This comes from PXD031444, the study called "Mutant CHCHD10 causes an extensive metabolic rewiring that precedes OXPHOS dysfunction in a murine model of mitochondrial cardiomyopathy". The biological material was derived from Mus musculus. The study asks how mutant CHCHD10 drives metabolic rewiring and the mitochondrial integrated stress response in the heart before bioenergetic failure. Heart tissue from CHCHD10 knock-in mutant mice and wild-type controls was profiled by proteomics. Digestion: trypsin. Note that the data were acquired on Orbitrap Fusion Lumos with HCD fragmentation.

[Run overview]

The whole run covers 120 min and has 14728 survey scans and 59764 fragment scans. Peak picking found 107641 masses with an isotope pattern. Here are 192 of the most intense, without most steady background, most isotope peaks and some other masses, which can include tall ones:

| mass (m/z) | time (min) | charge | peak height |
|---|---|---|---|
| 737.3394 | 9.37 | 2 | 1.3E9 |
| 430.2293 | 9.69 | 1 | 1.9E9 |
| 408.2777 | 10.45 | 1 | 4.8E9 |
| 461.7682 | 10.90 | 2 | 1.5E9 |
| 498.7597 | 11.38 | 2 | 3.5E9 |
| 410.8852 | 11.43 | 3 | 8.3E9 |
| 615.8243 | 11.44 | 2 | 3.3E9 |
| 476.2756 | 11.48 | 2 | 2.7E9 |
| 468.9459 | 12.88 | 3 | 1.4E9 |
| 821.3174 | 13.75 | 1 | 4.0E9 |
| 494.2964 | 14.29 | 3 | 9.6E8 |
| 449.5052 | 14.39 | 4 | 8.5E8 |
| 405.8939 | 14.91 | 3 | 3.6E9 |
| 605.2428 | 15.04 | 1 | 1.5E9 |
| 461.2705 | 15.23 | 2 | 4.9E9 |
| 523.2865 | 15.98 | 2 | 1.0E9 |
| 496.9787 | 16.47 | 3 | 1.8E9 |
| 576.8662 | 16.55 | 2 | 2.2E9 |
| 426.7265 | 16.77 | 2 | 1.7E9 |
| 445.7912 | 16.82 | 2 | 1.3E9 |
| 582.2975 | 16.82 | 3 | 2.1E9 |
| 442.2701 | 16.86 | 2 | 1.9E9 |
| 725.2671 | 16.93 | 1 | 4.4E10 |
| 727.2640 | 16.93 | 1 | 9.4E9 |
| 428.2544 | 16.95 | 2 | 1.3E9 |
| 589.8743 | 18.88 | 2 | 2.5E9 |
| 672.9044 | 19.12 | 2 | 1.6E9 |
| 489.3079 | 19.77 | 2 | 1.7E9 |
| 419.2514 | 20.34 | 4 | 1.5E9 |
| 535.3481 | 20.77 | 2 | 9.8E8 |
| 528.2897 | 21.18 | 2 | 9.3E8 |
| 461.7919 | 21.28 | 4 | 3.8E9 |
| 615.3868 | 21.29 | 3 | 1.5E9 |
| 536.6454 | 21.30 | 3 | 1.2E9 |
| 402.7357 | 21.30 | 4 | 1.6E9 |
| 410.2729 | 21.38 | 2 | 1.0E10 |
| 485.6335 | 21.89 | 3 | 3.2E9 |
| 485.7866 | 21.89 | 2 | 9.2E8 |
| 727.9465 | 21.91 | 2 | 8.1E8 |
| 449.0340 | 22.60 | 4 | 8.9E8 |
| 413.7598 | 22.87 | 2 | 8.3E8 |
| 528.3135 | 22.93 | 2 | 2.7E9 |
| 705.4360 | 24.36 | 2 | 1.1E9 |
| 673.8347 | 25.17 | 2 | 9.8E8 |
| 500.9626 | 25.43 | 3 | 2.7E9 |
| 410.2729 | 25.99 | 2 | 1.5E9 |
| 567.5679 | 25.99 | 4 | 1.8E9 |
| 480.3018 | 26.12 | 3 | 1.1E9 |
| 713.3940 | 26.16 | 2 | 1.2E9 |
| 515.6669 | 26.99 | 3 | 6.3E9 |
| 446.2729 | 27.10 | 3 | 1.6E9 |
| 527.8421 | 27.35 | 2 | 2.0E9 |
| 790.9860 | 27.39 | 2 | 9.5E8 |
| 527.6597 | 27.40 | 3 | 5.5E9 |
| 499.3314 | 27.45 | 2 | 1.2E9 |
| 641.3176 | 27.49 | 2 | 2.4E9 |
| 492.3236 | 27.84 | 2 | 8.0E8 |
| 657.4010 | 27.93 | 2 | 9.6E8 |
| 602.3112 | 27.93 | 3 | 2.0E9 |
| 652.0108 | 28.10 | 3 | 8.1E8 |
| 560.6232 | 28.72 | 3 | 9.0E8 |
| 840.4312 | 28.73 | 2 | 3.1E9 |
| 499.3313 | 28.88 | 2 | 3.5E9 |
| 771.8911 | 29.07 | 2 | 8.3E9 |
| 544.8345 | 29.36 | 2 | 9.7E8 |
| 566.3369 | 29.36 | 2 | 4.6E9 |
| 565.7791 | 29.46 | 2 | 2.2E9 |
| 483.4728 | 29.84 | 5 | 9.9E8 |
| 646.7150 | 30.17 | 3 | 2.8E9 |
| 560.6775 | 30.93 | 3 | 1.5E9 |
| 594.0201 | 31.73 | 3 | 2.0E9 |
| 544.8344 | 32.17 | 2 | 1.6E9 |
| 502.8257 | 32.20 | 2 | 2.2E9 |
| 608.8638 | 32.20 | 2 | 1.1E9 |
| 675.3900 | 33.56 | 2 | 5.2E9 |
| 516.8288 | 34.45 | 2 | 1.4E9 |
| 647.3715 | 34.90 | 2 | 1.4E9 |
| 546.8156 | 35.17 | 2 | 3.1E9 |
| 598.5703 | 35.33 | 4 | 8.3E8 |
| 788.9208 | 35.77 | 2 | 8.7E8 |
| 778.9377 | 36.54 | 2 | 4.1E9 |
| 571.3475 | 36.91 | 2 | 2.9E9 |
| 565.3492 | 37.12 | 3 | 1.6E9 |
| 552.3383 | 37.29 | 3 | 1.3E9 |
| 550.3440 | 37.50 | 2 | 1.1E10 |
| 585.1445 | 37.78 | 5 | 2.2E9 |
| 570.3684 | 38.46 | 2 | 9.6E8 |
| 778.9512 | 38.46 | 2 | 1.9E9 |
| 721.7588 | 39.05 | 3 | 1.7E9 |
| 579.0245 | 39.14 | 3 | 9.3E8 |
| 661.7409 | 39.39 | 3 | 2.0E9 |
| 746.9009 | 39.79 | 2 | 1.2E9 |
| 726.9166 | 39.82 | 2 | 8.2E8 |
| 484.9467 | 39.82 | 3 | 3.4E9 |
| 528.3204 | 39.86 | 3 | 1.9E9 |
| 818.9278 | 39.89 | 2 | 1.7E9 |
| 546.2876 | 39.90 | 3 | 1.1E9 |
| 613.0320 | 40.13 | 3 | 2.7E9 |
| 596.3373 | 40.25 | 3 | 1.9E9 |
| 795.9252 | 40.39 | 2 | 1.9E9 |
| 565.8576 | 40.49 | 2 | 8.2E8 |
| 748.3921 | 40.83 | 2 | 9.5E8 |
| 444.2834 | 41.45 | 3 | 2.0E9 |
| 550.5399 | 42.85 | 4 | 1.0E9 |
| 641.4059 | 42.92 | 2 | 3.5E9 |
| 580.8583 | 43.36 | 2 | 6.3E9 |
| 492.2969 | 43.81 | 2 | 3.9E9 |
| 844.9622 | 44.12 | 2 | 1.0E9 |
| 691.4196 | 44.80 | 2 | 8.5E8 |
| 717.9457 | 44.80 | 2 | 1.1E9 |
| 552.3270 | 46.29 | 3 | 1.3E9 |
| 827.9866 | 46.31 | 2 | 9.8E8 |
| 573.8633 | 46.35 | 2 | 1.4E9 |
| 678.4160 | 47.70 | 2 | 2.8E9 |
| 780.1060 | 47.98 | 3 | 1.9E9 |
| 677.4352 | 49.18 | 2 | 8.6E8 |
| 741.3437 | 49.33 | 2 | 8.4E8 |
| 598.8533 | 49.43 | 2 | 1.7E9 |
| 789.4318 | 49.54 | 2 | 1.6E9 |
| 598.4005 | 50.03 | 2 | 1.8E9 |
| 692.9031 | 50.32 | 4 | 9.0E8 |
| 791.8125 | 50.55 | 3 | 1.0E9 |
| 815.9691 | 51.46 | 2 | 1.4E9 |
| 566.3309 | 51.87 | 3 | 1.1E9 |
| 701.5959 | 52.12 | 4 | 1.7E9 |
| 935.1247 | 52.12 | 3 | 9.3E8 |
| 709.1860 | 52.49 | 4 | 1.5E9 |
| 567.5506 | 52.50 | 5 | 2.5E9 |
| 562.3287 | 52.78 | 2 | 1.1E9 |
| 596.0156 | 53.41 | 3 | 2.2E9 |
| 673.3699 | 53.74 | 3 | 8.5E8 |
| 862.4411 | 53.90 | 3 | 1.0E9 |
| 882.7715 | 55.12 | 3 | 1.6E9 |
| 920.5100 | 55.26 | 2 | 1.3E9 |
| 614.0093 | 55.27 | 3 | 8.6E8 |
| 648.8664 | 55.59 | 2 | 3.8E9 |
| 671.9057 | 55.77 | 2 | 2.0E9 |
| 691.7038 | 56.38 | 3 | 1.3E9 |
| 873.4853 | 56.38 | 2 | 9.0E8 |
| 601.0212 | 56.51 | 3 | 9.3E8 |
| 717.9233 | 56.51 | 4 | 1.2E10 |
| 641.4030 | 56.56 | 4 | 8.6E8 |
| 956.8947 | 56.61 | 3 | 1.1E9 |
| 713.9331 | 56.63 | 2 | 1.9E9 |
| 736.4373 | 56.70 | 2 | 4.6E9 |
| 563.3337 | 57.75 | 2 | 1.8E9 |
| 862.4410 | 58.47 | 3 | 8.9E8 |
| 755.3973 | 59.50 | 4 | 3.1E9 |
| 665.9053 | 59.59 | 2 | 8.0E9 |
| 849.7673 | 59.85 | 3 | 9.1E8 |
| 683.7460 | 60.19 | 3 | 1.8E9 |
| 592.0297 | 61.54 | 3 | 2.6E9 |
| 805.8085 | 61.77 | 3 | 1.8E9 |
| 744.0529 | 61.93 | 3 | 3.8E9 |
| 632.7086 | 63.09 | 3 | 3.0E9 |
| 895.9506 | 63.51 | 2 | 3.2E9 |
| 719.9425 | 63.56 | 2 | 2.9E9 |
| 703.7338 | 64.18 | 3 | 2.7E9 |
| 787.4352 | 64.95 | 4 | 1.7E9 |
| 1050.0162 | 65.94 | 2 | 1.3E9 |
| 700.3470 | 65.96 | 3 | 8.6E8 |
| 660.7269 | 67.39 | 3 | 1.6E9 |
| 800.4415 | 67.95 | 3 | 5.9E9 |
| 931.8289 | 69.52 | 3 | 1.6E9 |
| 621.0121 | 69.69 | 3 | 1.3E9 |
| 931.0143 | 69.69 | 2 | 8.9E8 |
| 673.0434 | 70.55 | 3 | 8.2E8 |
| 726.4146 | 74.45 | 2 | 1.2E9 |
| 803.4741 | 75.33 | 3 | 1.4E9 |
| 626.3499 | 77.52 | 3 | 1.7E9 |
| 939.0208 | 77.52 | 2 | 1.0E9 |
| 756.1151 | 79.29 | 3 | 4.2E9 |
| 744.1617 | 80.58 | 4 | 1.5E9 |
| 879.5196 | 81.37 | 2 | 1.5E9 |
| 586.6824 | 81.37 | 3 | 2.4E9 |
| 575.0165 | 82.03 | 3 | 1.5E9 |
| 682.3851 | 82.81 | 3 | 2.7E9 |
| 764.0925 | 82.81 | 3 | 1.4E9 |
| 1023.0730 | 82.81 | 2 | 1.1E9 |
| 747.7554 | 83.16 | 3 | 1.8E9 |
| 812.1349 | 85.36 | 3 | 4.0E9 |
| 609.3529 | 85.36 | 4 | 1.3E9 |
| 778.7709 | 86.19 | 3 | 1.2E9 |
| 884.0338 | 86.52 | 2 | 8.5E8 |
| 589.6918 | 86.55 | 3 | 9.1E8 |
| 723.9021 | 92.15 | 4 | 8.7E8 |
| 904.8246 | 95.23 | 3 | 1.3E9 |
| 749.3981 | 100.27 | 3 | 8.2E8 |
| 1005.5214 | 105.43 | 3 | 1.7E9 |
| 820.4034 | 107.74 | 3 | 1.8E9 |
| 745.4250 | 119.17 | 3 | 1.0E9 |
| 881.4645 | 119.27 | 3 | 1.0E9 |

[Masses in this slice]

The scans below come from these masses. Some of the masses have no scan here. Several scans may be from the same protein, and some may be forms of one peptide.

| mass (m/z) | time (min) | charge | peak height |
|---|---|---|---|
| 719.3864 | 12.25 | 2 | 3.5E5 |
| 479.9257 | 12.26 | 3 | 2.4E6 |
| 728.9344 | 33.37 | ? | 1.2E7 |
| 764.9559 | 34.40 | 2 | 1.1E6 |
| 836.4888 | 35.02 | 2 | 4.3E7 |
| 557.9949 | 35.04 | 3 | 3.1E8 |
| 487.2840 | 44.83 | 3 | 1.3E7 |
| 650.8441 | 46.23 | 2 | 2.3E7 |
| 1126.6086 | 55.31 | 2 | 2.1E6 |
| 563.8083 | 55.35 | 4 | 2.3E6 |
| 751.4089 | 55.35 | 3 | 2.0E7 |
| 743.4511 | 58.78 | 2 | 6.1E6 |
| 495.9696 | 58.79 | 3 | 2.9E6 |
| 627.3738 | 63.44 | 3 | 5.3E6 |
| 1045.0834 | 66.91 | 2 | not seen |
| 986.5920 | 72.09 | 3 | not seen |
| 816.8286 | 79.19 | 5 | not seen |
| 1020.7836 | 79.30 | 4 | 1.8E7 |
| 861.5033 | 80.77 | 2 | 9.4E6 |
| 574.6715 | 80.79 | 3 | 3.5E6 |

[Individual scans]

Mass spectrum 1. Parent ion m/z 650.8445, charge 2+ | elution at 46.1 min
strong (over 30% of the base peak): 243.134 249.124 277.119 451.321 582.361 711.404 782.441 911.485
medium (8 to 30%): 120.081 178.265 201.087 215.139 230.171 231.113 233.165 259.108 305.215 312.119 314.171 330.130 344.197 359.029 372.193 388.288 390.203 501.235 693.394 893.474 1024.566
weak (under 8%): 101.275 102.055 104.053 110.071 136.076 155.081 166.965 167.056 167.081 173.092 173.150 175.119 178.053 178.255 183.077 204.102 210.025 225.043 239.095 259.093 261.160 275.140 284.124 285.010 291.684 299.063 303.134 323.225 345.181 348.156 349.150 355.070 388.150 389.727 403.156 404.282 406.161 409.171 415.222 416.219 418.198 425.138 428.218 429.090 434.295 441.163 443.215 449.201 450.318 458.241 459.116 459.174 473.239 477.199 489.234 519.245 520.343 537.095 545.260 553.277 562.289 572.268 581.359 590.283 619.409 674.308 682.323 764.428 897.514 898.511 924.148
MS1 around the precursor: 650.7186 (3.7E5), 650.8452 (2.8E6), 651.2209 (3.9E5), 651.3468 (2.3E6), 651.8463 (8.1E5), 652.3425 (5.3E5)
Interpreted peaks:
* 451.321 = y1
* 582.361 = y2
* 711.404 = y3
* 782.441 = y4
* 911.485 = y5
* 1024.566 = y6
* 277.119 = b2
* 390.203 = b3
* 519.245 = b4
* 590.283 = b5
* 434.295 = y1-NH3
* 693.394 = y3-H2O
* 764.428 = y4-H2O
* 893.474 = y5-H2O
* 259.108 = b2-H2O
* 372.193 = b3-H2O
* 501.235 = b4-H2O
* 572.268 = b5-H2O
* 102.055 = a1
* 249.124 = a2
* 562.289 = a5
* 173.092 = int(EA-CO)
* 183.077 = int(EA-H2O)
* 201.087 = int(EA)
* 215.139 = int(IE-CO)
* 233.165 = int(FI-CO)
* 243.134 = int(IE)
* 261.160 = int(FI)
* 312.119 = int(EAE-H2O)
* 314.171 = int(IEA)
* 330.130 = int(EAE)
* 443.215 = int(IEAE)
* 104.053 = imm M
* 120.081 = imm F
* 305.215 = intact tag
Top hit: EFIEAEMK[+304.2071]
Match confidence: high, 99%

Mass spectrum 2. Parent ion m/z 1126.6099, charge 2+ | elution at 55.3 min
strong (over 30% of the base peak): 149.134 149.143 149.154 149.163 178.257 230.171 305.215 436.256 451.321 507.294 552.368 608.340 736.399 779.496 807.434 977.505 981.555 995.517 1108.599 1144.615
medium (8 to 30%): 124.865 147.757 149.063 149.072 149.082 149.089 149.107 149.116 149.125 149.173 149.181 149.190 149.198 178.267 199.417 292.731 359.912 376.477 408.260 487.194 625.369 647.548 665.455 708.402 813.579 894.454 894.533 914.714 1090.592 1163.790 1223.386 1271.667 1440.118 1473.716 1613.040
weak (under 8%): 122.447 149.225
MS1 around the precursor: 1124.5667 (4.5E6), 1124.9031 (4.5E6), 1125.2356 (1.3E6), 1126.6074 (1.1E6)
Interpreted peaks:
* 451.321 = y1
* 552.368 = y2
* 665.455 = y3
* 779.496 = y4
* 981.555 = y6
* 1144.615 = y7
* 436.256 = b1
* 507.294 = b2
* 608.340 = b3
* 736.399 = b4
* 807.434 = b5
* 995.517 = b7
* 1108.599 = b8
* 1271.667 = b9
* 1473.716 = b11
* 977.505 = b7-H2O
* 1090.592 = b8-H2O
* 408.260 = a1
* 708.402 = a4
* 305.215 = intact tag
Top hit: [+304.2071]-MATQASTLYSN[+0.9840]NITK[+304.2071]
Match confidence: high, 99%

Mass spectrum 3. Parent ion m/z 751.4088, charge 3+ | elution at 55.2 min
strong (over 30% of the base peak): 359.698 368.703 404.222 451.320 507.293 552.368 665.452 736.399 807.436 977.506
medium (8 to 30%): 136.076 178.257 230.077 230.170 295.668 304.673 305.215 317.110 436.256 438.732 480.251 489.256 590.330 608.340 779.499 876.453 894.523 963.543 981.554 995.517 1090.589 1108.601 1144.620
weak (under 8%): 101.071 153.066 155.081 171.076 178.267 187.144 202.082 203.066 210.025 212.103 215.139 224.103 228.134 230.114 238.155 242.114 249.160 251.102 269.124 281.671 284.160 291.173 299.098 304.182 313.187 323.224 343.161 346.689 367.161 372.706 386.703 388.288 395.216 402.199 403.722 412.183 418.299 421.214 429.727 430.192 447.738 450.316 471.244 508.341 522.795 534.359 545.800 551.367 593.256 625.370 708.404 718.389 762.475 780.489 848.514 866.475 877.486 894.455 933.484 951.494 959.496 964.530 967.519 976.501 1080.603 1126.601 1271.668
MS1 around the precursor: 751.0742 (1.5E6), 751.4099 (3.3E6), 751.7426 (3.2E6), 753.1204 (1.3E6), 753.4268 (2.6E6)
The same neutral mass as scan 2, at another charge and at about the same time. Recurring here: that scan's b8, b9, y1, y2, y3, y4, y6 and y7.
Interpreted peaks:
* 451.320 = y1
* 552.368 = y2
* 665.452 = y3
* 779.499 = y4
* 894.523 = y5
* 981.554 = y6
* 1144.620 = y7
* 436.256 = b1
* 507.293 = b2
* 608.340 = b3
* 736.399 = b4
* 807.436 = b5
* 995.517 = b7
* 1108.601 = b8
* 1271.668 = b9
* 534.359 = y2-H2O
* 762.475 = y4-NH3
* 963.543 = y6-H2O
* 964.530 = y6-NH3
* 1126.601 = y7-H2O
* 590.330 = b3-H2O
* 718.389 = b4-H2O
* 876.453 = b6-H2O
* 977.506 = b7-H2O
* 1090.589 = b8-H2O
* 708.404 = a4
* 967.519 = a7
* 1080.603 = a8
* 187.144 = int(TL-CO)
* 202.082 = int(N[+0.9840]N-CO)
* 203.066 = int(SN[+0.9840])
* 212.103 = int(TQ-H2O)
* 215.139 = int(TL)
* 228.134 = int(NI)
* 230.077 = int(N[+0.9840]N)
* 230.114 = int(TQ)
* 251.102 = int(YS)
* 299.098 = int(SN[+0.9840]N-H2O)
* 317.110 = int(SN[+0.9840]N)
* 343.161 = int(N[+0.9840]NI)
* 430.192 = int(SN[+0.9840]NI)
* 101.071 = imm Q
* 136.076 = imm Y
* 305.215 = intact tag
Top hit: [+304.2071]-MATQASTLYSN[+0.9840]NITK[+304.2071]
Match confidence: medium, 70%
Alternative assignments: [+304.2071]-MATQASTLYSNN[+0.9840]ITK[+304.2071] (very low, 25%)

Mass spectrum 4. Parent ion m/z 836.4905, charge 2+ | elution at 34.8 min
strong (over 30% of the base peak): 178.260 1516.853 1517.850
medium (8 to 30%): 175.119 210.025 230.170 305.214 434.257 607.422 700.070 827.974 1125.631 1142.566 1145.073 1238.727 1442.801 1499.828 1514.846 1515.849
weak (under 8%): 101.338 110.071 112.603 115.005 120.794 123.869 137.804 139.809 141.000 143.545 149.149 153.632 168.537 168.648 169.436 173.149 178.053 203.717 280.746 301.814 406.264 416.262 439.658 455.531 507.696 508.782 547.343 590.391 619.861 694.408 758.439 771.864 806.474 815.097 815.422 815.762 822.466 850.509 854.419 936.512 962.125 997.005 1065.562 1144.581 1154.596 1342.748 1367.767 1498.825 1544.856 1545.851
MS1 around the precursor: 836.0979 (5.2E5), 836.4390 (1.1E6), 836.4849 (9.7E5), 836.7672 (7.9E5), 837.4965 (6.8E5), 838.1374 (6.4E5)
Interpreted peaks:
* 175.119 = y1
* 607.422 = y2
* 850.509 = y4
* 1125.631 = y6
* 1238.727 = y7
* 619.861 = y7²⁺
* 434.257 = b1
* 547.343 = b2
* 694.408 = b3
* 822.466 = b4
* 936.512 = b5
* 1065.562 = b6
* 590.391 = y2-NH3
* 406.264 = a1
* 827.974 = p-NH3²⁺
* 305.214 = intact tag
Top hit: [+304.2071]-EIFQNEK[+304.2071]R
Match confidence: high, 99%

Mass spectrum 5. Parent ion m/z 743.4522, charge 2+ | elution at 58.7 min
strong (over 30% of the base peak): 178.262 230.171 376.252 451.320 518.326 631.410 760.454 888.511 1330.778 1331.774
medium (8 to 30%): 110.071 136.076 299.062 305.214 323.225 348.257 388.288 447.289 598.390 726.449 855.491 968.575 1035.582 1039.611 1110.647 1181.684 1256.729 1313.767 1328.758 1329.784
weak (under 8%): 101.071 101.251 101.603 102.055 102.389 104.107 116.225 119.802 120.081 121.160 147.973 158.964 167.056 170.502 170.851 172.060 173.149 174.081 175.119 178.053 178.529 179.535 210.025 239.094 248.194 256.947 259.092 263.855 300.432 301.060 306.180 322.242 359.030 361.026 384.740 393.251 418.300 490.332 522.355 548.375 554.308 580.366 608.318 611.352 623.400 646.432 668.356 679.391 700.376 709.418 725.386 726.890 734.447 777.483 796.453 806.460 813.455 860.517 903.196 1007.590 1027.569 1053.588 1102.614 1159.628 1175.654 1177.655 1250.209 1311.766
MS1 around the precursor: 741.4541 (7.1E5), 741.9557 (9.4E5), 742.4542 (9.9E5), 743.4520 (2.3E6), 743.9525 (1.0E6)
Interpreted peaks:
* 451.320 = y1
* 598.390 = y2
* 726.449 = y3
* 855.491 = y4
* 968.575 = y5
* 1039.611 = y6
* 1110.647 = y7
* 376.252 = b1
* 447.289 = b2
* 518.326 = b3
* 631.410 = b4
* 760.454 = b5
* 888.511 = b6
* 1035.582 = b7
* 709.418 = y3-NH3
* 348.257 = a1
* 490.332 = a3
* 860.517 = a6
* 1007.590 = a7
* 734.447 = p-H2O²⁺
* 101.071 = imm Q
* 102.055 = imm E
* 120.081 = imm F
* 305.214 = intact tag
Top hit: [+304.2071]-AAALEQFK[+304.2071]
Match confidence: high, 99%

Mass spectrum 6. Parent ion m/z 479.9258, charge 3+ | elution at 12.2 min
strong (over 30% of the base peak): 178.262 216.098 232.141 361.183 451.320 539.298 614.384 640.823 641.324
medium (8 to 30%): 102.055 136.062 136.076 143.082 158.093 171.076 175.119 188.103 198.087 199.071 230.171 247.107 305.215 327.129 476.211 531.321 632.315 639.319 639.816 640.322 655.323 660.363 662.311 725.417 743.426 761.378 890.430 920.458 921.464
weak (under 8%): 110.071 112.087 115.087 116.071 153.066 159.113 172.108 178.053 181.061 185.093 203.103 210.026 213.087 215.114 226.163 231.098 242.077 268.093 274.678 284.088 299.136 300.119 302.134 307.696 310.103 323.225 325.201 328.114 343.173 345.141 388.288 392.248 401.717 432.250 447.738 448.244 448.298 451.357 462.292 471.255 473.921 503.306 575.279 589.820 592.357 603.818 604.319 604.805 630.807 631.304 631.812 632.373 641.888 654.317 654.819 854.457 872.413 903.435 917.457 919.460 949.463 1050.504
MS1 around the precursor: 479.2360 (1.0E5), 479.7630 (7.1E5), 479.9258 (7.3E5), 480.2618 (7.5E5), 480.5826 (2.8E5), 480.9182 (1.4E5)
Interpreted peaks:
* 175.119 = y1
* 232.141 = y2
* 361.183 = y3
* 476.211 = y4
* 575.279 = y5
* 662.311 = y6
* 761.378 = y7
* 890.430 = y8
* 392.248 = b1
* 274.678 = b2²⁺
* 432.250 = b5²⁺
* 539.298 = b7²⁺
* 603.818 = b8²⁺
* 158.093 = y1-NH3
* 215.114 = y2-NH3
* 343.173 = y3-H2O
* 872.413 = y8-H2O
* 531.321 = b2-NH3
* 660.363 = b3-NH3
* 473.921 = p-H2O³⁺
* 302.134 = int(SVD)
* 102.055 = imm E
* 112.087 = imm R-NH3
* 305.215 = intact tag
* 604.319 = b8²⁺ M+1
Top hit: [+304.2071]-SREVSVDEGR
Match confidence: high, 99%

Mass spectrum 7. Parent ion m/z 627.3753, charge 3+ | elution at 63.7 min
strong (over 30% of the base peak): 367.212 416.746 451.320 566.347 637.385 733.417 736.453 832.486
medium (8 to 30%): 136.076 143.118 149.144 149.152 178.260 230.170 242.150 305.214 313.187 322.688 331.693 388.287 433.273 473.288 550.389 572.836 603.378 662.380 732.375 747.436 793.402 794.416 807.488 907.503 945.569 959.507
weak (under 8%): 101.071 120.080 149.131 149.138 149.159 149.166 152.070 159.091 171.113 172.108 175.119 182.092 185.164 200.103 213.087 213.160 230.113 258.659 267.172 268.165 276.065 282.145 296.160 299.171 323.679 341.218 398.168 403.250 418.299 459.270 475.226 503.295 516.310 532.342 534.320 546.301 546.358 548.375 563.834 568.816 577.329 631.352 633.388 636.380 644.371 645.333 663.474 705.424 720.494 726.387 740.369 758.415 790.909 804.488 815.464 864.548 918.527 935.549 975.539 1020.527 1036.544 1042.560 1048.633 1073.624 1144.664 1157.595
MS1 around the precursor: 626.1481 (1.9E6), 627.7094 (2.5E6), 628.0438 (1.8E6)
Interpreted peaks:
* 451.320 = y1
* 566.347 = y2
* 637.385 = y3
* 736.453 = y4
* 807.488 = y5
* 935.549 = y6
* 1048.633 = y7
* 433.273 = b1
* 534.320 = b2
* 662.380 = b3
* 733.417 = b4
* 832.486 = b5
* 945.569 = b6
* 1073.624 = b7
* 1144.664 = b8
* 918.527 = y6-NH3
* 459.270 = y6-H2O²⁺
* 516.310 = b2-H2O
* 644.371 = b3-H2O
* 815.464 = b5-NH3
* 705.424 = a4
* 804.488 = a5
* 143.118 = int(AV-CO)
* 171.113 = int(AV)
* 172.108 = int(QA-CO)
* 185.164 = int(VL-CO)
* 200.103 = int(QA)
* 213.160 = int(VL)
* 230.113 = int(TQ)
* 242.150 = int(LQ)
* 299.171 = int(QAV)
* 313.187 = int(LQA)
* 341.218 = int(VLQ)
* 101.071 = imm Q
* 305.214 = intact tag
Top hit: [+304.2071]-QTQAVLQAVADK[+304.2071]
Match confidence: high, 99%
Another precursor seems to contribute: [+304.2071]-LNTNVELYQSLQR, charge 3, m/z 628.02; its peaks: y1 175.119, y4 503.295, b2 532.342, y5 631.352, b3 633.388, b4 747.436, y6 794.416, y7 907.503, b6 975.539, y8 1036.544

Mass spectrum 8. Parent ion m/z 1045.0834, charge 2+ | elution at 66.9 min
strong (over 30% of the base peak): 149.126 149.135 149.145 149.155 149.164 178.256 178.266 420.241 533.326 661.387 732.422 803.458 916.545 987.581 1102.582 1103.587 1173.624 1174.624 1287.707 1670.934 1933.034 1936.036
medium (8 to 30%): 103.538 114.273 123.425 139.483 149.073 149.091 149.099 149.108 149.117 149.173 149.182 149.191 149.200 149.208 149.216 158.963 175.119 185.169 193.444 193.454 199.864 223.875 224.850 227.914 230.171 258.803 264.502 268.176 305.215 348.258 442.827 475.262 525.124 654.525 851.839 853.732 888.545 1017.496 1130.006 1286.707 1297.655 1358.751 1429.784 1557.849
Interpreted peaks:
* 175.119 = y1
* 475.262 = y5
* 1102.582 = y12
* 1173.624 = y13
* 1286.707 = y14
* 420.241 = b1
* 533.326 = b2
* 661.387 = b3
* 732.422 = b4
* 803.458 = b5
* 916.545 = b6
* 987.581 = b7
* 888.545 = a6
* 305.215 = intact tag
* 1103.587 = y12 M+1
Top hit: [+304.2071]-DLQAALAPGSLATTAAGTR
Match confidence: high, 99%

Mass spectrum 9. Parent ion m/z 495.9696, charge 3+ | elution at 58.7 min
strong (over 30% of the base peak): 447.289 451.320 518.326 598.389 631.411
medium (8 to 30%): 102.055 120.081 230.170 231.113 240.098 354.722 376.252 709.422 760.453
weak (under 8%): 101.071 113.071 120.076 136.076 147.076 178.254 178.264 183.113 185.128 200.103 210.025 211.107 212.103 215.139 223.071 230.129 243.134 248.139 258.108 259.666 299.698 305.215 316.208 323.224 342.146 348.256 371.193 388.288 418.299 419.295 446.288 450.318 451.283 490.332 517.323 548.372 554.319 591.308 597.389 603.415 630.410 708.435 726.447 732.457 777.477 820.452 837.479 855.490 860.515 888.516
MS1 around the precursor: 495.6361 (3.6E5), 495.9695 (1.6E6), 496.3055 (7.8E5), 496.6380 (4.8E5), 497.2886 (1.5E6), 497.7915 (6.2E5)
The same neutral mass as scan 5, in a different charge state and at about the same time. The peaks in common include that scan's b3, b4, b5, b6, y1, y2, y3 and y4.
Interpreted peaks:
* 451.320 = y1
* 598.389 = y2
* 299.698 = y2²⁺
* 726.447 = y3
* 855.490 = y4
* 376.252 = b1
* 447.289 = b2
* 518.326 = b3
* 631.411 = b4
* 760.453 = b5
* 888.516 = b6
* 708.435 = y3-H2O
* 709.422 = y3-NH3
* 837.479 = y4-H2O
* 348.256 = a1
* 419.295 = a2
* 490.332 = a3
* 603.415 = a4
* 732.457 = a5
* 860.515 = a6
* 185.128 = int(AL)
* 215.139 = int(LE-CO)
* 240.098 = int(EQ-H2O)
* 243.134 = int(LE)
* 258.108 = int(EQ)
* 371.193 = int(LEQ)
* 101.071 = imm Q
* 102.055 = imm E
* 120.081 = imm F
* 305.215 = intact tag
Top hit: [+304.2071]-AAALEQFK[+304.2071]
Match confidence: high, 99%

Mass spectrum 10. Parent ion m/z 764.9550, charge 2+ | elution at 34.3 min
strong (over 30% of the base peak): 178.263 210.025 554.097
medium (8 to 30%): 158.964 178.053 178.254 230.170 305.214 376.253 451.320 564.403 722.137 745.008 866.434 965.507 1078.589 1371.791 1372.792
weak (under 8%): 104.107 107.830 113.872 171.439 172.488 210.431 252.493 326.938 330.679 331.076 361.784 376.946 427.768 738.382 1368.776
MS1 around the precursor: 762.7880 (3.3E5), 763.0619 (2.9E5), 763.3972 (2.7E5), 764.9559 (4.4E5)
Interpreted peaks:
* 451.320 = y1
* 564.403 = y2
* 376.253 = b1
* 738.382 = b4
* 866.434 = b5
* 965.507 = b6
* 1078.589 = b7
* 305.214 = intact tag
Top hit: [+304.2071]-ATTC[+57.0215]QVIK[+304.2071]
Match confidence: high, 98%

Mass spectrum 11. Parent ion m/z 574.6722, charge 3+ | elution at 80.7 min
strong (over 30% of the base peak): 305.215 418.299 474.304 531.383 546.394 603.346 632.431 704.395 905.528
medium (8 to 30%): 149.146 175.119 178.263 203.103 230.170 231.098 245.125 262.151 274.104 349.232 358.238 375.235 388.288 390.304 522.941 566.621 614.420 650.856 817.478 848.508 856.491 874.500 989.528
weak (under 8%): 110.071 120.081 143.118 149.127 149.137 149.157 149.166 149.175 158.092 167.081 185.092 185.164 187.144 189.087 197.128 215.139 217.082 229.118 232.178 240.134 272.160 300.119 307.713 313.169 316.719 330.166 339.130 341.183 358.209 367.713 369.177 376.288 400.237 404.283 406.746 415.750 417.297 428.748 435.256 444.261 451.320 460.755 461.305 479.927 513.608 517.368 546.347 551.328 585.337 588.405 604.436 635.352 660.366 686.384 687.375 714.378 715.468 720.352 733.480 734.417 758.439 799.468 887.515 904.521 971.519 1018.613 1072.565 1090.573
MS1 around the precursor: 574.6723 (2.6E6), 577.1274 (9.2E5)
Interpreted peaks:
* 175.119 = y1
* 262.151 = y2
* 375.235 = y3
* 474.304 = y4
* 603.346 = y5
* 704.395 = y6
* 817.478 = y7
* 874.500 = y8
* 989.528 = y9
* 1090.573 = y10
* 418.299 = b1
* 531.383 = b2
* 632.431 = b3
* 733.480 = b4
* 848.508 = b5
* 905.528 = b6
* 1018.613 = b7
* 158.092 = y1-NH3
* 245.125 = y2-NH3
* 358.209 = y3-NH3
* 585.337 = y5-H2O
* 686.384 = y6-H2O
* 687.375 = y6-NH3
* 799.468 = y7-H2O
* 400.237 = y7-H2O²⁺
* 856.491 = y8-H2O
* 428.748 = y8-H2O²⁺
* 971.519 = y9-H2O
* 1072.565 = y10-H2O
* 614.420 = b3-H2O
* 715.468 = b4-H2O
* 887.515 = b6-H2O
* 390.304 = a1
* 604.436 = a3
* 185.092 = int(TT-H2O)
* 187.144 = int(LT-CO)
* 189.087 = int(TD-CO)
* 197.128 = int(LT-H2O)
* 203.103 = int(TT)
* 215.139 = int(LT)
* 217.082 = int(TD)
* 229.118 = int(EV)
* 231.098 = int(TE)
* 272.160 = int(GLT)
* 274.104 = int(TDG)
* 330.166 = int(TEV)
* 305.215 = intact tag
Top hit: [+304.2071]-ILTTDGLTEVISR
Match confidence: high, 99%

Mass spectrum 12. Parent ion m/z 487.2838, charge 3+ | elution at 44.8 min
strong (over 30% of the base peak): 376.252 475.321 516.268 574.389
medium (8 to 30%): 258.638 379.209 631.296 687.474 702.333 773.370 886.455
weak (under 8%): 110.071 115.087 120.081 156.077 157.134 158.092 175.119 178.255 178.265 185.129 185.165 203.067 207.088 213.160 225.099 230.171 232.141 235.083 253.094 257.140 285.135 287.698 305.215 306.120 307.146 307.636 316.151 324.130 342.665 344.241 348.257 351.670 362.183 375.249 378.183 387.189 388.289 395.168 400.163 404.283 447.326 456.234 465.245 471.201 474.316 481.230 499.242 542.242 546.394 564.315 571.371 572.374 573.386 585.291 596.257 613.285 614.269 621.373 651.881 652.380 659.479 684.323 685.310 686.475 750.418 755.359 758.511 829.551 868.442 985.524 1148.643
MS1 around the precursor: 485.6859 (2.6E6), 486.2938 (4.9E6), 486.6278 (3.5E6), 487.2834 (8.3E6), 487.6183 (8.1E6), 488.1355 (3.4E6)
Interpreted peaks:
* 175.119 = y1
* 232.141 = y2
* 379.209 = y3
* 516.268 = y4
* 258.638 = y4²⁺
* 631.296 = y5
* 316.151 = y5²⁺
* 702.333 = y6
* 351.670 = y6²⁺
* 773.370 = y7
* 387.189 = y7²⁺
* 886.455 = y8
* 985.524 = y9
* 376.252 = b1
* 475.321 = b2
* 574.389 = b3
* 687.474 = b4
* 758.511 = b5
* 829.551 = b6
* 158.092 = y1-NH3
* 362.183 = y3-NH3
* 499.242 = y4-NH3
* 614.269 = y5-NH3
* 307.636 = y5-NH3²⁺
* 685.310 = y6-NH3
* 348.257 = a1
* 447.326 = a2
* 546.394 = a3
* 659.479 = a4
* 157.134 = int(LA-CO)
* 185.129 = int(LA)
* 185.165 = int(VL-CO)
* 213.160 = int(VL)
* 225.099 = int(N[+0.9840]H-CO)
* 253.094 = int(N[+0.9840]H)
* 257.140 = int(HF-CO)
* 285.135 = int(HF)
* 324.130 = int(AN[+0.9840]H)
* 395.168 = int(AAN[+0.9840]H)
* 400.163 = int(N[+0.9840]HF)
* 471.201 = int(AN[+0.9840]HF)
* 110.071 = imm H
* 120.081 = imm F
* 305.215 = intact tag
Top hit: [+304.2071]-AVVLAAN[+0.9840]HFGR
Match confidence: high, 99%

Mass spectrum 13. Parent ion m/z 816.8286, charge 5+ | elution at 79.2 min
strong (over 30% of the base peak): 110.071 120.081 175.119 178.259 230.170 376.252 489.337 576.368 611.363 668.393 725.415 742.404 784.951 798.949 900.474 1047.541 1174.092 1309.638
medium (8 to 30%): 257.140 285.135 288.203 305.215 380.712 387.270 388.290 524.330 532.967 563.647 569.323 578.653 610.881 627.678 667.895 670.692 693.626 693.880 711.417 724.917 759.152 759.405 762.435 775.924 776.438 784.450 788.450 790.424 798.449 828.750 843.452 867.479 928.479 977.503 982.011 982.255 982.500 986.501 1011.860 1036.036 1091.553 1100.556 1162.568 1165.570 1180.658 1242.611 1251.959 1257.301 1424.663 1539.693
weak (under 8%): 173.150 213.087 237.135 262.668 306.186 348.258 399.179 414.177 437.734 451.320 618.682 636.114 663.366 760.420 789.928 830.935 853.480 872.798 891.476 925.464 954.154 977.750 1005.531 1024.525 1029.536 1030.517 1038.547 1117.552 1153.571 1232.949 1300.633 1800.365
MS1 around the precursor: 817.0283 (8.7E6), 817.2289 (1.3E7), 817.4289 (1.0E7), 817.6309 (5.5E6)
Interpreted peaks:
* 175.119 = y1
* 288.203 = y2
* 387.270 = y3
* 524.330 = y4
* 262.668 = y4²⁺
* 611.363 = y5
* 306.186 = y5²⁺
* 742.404 = y6
* 843.452 = y7
* 900.474 = y8
* 1047.541 = y9
* 1162.568 = y10
* 1309.638 = y11
* 1424.663 = y12
* 1539.693 = y13
* 986.501 = y14²⁺
* 1036.036 = y15²⁺
* 1100.556 = y16²⁺
* 1174.092 = y17²⁺
* 1242.611 = y18²⁺
* 828.750 = y18³⁺
* 376.252 = b1
* 489.337 = b2
* 576.368 = b3
* 788.450 = b5
* 610.881 = b6²⁺
* 668.393 = b7²⁺
* 725.415 = b8²⁺
* 798.949 = b9²⁺
* 867.479 = b10²⁺
* 578.653 = b10³⁺
* 627.678 = b11³⁺
* 1005.531 = b12²⁺
* 670.692 = b12³⁺
* 1011.860 = b18³⁺
* 1029.536 = y9-H2O
* 1030.517 = y9-NH3
* 977.503 = y14-H2O²⁺
* 1091.553 = y16-H2O²⁺
* 1165.570 = y17-NH3²⁺
* 348.258 = a1
* 213.087 = int(PD)
* 237.135 = int(HV)
* 257.140 = int(FH-CO)
* 285.135 = int(FH)
* 399.179 = int(NFH)
* 414.177 = int(HFE)
* 663.366 = int(DK[+304.2071]D)
* 760.420 = int(PDK[+304.2071]D)
* 762.435 = int(VK[+304.2071]DD)
* 110.071 = imm H
* 120.081 = imm F
* 305.215 = intact tag
Top hit: [+304.2071]-AISPDK[+304.2071]DNFHFEVK[+304.2071]DDFDFGTMSHVIR
Match confidence: high, 99%

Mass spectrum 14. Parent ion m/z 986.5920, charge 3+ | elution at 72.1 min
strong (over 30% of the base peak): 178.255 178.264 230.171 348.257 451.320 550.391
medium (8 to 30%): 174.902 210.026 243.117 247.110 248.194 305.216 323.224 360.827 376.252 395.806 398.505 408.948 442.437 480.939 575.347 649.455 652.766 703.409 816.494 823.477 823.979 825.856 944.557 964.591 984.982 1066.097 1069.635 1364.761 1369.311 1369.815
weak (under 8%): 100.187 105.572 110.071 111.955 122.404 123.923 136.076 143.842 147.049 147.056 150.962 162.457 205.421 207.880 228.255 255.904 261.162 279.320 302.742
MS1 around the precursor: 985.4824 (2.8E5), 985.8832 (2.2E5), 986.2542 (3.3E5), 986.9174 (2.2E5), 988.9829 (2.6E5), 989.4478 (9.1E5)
Interpreted peaks:
* 451.320 = y1
* 550.391 = y2
* 649.455 = y3
* 964.591 = y6
* 376.252 = b1
* 575.347 = b4
* 703.409 = b5
* 816.494 = b6
* 944.557 = b7
* 348.257 = a1
* 305.216 = intact tag
Top hit: [+304.2071]-AAGAQIQGM[+15.9949]K[+304.2071]EVLASDLVVK[+304.2071] selected as M+1
Match confidence: fairly high, 90%

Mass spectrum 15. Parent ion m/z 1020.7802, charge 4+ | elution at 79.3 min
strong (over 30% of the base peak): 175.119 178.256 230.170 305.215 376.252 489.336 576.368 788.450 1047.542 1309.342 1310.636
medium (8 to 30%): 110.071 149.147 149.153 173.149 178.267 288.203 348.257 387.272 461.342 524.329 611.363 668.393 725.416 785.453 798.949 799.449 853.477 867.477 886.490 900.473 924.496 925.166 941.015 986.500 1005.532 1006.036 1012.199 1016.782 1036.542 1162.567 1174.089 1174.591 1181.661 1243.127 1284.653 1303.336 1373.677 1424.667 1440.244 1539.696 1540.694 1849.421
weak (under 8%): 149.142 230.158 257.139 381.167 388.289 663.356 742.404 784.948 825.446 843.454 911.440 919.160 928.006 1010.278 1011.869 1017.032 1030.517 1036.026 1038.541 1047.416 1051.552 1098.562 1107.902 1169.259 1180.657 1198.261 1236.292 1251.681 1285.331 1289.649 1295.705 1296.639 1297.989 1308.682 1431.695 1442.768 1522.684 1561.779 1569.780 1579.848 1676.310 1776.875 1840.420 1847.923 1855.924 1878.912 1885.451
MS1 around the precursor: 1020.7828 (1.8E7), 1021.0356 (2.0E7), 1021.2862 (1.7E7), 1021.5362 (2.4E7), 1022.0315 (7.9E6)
Same neutral mass as scan 13, at another charge and at about the same time. Shared peaks include scan 13's y8, y9, y10, y12, y13, y14²⁺, y15²⁺ and y17²⁺.
Interpreted peaks:
* 175.119 = y1
* 288.203 = y2
* 387.272 = y3
* 524.329 = y4
* 611.363 = y5
* 742.404 = y6
* 843.454 = y7
* 900.473 = y8
* 1047.542 = y9
* 1162.567 = y10
* 1424.667 = y12
* 1539.696 = y13
* 986.500 = y14²⁺
* 1036.026 = y15²⁺
* 1174.089 = y17²⁺
* 376.252 = b1
* 489.336 = b2
* 576.368 = b3
* 788.450 = b5
* 668.393 = b7²⁺
* 725.416 = b8²⁺
* 798.949 = b9²⁺
* 867.477 = b10²⁺
* 941.015 = b11²⁺
* 1005.532 = b12²⁺
* 924.496 = b16³⁺
* 1011.869 = b18³⁺
* 825.446 = y7-H2O
* 1030.517 = y9-NH3
* 348.257 = a1
* 461.342 = a2
* 110.071 = imm H
* 305.215 = intact tag
* 799.449 = b9²⁺ M+1
* 1006.036 = b12²⁺ M+1
* 1012.199 = b18³⁺ M+1
* 1174.591 = y17²⁺ M+1
* 1540.694 = y13 M+1
Top hit: [+304.2071]-AISPDK[+304.2071]DNFHFEVK[+304.2071]DDFDFGTMSHVIR
Match confidence: fairly high, 90%

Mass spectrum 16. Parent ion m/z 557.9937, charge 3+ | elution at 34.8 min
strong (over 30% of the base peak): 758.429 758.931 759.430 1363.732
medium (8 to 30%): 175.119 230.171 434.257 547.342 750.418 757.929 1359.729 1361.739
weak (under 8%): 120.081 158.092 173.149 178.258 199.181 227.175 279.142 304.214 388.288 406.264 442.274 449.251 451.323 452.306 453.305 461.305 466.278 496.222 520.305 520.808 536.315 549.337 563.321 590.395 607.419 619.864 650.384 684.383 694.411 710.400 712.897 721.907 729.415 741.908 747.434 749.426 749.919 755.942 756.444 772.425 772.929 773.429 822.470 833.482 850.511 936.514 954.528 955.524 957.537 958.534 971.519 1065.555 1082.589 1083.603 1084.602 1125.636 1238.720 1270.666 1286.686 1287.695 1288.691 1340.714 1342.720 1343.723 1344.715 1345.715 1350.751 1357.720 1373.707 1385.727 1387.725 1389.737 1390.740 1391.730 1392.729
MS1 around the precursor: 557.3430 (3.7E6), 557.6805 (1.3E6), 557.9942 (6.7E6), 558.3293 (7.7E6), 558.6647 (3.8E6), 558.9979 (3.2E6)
Same neutral mass as scan 4, in a different charge state and at about the same time. The peaks in common include scan 4's b5, b6, y1, y2, y4, y6, y7 and y7²⁺.
Interpreted peaks:
* 175.119 = y1
* 607.419 = y2
* 304.214 = y2²⁺
* 850.511 = y4
* 1125.636 = y6
* 563.321 = y6²⁺
* 1238.720 = y7
* 619.864 = y7²⁺
* 434.257 = b1
* 547.342 = b2
* 694.411 = b3
* 822.470 = b4
* 936.514 = b5
* 1065.555 = b6
* 749.426 = b7²⁺
* 158.092 = y1-NH3
* 590.395 = y2-NH3
* 833.482 = y4-NH3
* 406.264 = a1
* 120.081 = imm F
Top hit: [+304.2071]-EIFQNEK[+304.2071]R
Match confidence: fairly high, 90%

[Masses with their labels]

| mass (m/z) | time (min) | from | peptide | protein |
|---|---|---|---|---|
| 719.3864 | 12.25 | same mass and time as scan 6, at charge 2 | [+304.2071]-SREVSVDEGR | Rrad |
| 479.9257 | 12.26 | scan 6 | [+304.2071]-SREVSVDEGR | Rrad |
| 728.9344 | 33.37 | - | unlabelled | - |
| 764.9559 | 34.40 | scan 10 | [+304.2071]-ATTC[+57.0215]QVIK[+304.2071] | Akap12 |
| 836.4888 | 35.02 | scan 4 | [+304.2071]-EIFQNEK[+304.2071]R | Nnt |
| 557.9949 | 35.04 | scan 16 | [+304.2071]-EIFQNEK[+304.2071]R | Nnt |
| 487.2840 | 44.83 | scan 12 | [+304.2071]-AVVLAAN[+0.9840]HFGR | Nnt |
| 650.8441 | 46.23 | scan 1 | EFIEAEMK[+304.2071] | Nnt |
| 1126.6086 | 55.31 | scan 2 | [+304.2071]-MATQASTLYSN[+0.9840]NITK[+304.2071] | Nnt |
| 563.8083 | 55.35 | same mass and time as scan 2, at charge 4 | [+304.2071]-MATQASTLYSN[+0.9840]NITK[+304.2071] | Nnt |
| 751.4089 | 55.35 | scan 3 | [+304.2071]-MATQASTLYSN[+0.9840]NITK[+304.2071] (site uncertain) | Nnt |
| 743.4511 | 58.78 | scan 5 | [+304.2071]-AAALEQFK[+304.2071] | Nnt |
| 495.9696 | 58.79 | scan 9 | [+304.2071]-AAALEQFK[+304.2071] | Nnt |
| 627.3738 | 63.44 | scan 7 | [+304.2071]-QTQAVLQAVADK[+304.2071] | Akap12 |
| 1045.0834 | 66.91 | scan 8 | [+304.2071]-DLQAALAPGSLATTAAGTR | Rrad |
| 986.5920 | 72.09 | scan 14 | [+304.2071]-AAGAQIQGM[+15.9949]K[+304.2071]EVLASDLVVK[+304.2071] selected as M+1 | Nnt |
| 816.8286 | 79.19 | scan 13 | [+304.2071]-AISPDK[+304.2071]DNFHFEVK[+304.2071]DDFDFGTMSHVIR | Nnt |
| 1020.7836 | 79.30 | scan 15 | [+304.2071]-AISPDK[+304.2071]DNFHFEVK[+304.2071]DDFDFGTMSHVIR | Nnt |
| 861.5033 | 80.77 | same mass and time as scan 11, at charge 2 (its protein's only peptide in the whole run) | [+304.2071]-ILTTDGLTEVISR | Mrps21 (rests on one peptide) |
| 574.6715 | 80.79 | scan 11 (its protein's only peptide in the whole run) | [+304.2071]-ILTTDGLTEVISR | Mrps21 (rests on one peptide) |

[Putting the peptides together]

- Scans 1, 2, 3, 4, 5, 9, 12, 13, 14, 15 and 16: 7 peptides of NAD(P) transhydrogenase, mitochondrial (Nnt, Q61941). These scans cover residues 64-71, 108-127, 203-213, 260-267, 295-302, 380-394 and 398-424 of its 1086 residues.
- Scans 6 and 8: 2 peptides of GTP-binding protein RAD (Rrad, O88667). These scans cover residues 46-64 and 210-219 of its 308 residues.
- Scans 7 and 10: 2 peptides of A-kinase anchor protein 12 (Akap12, Q9WTQ5). These scans cover residues 1017-1028 and 1110-1117 of its 1684 residues.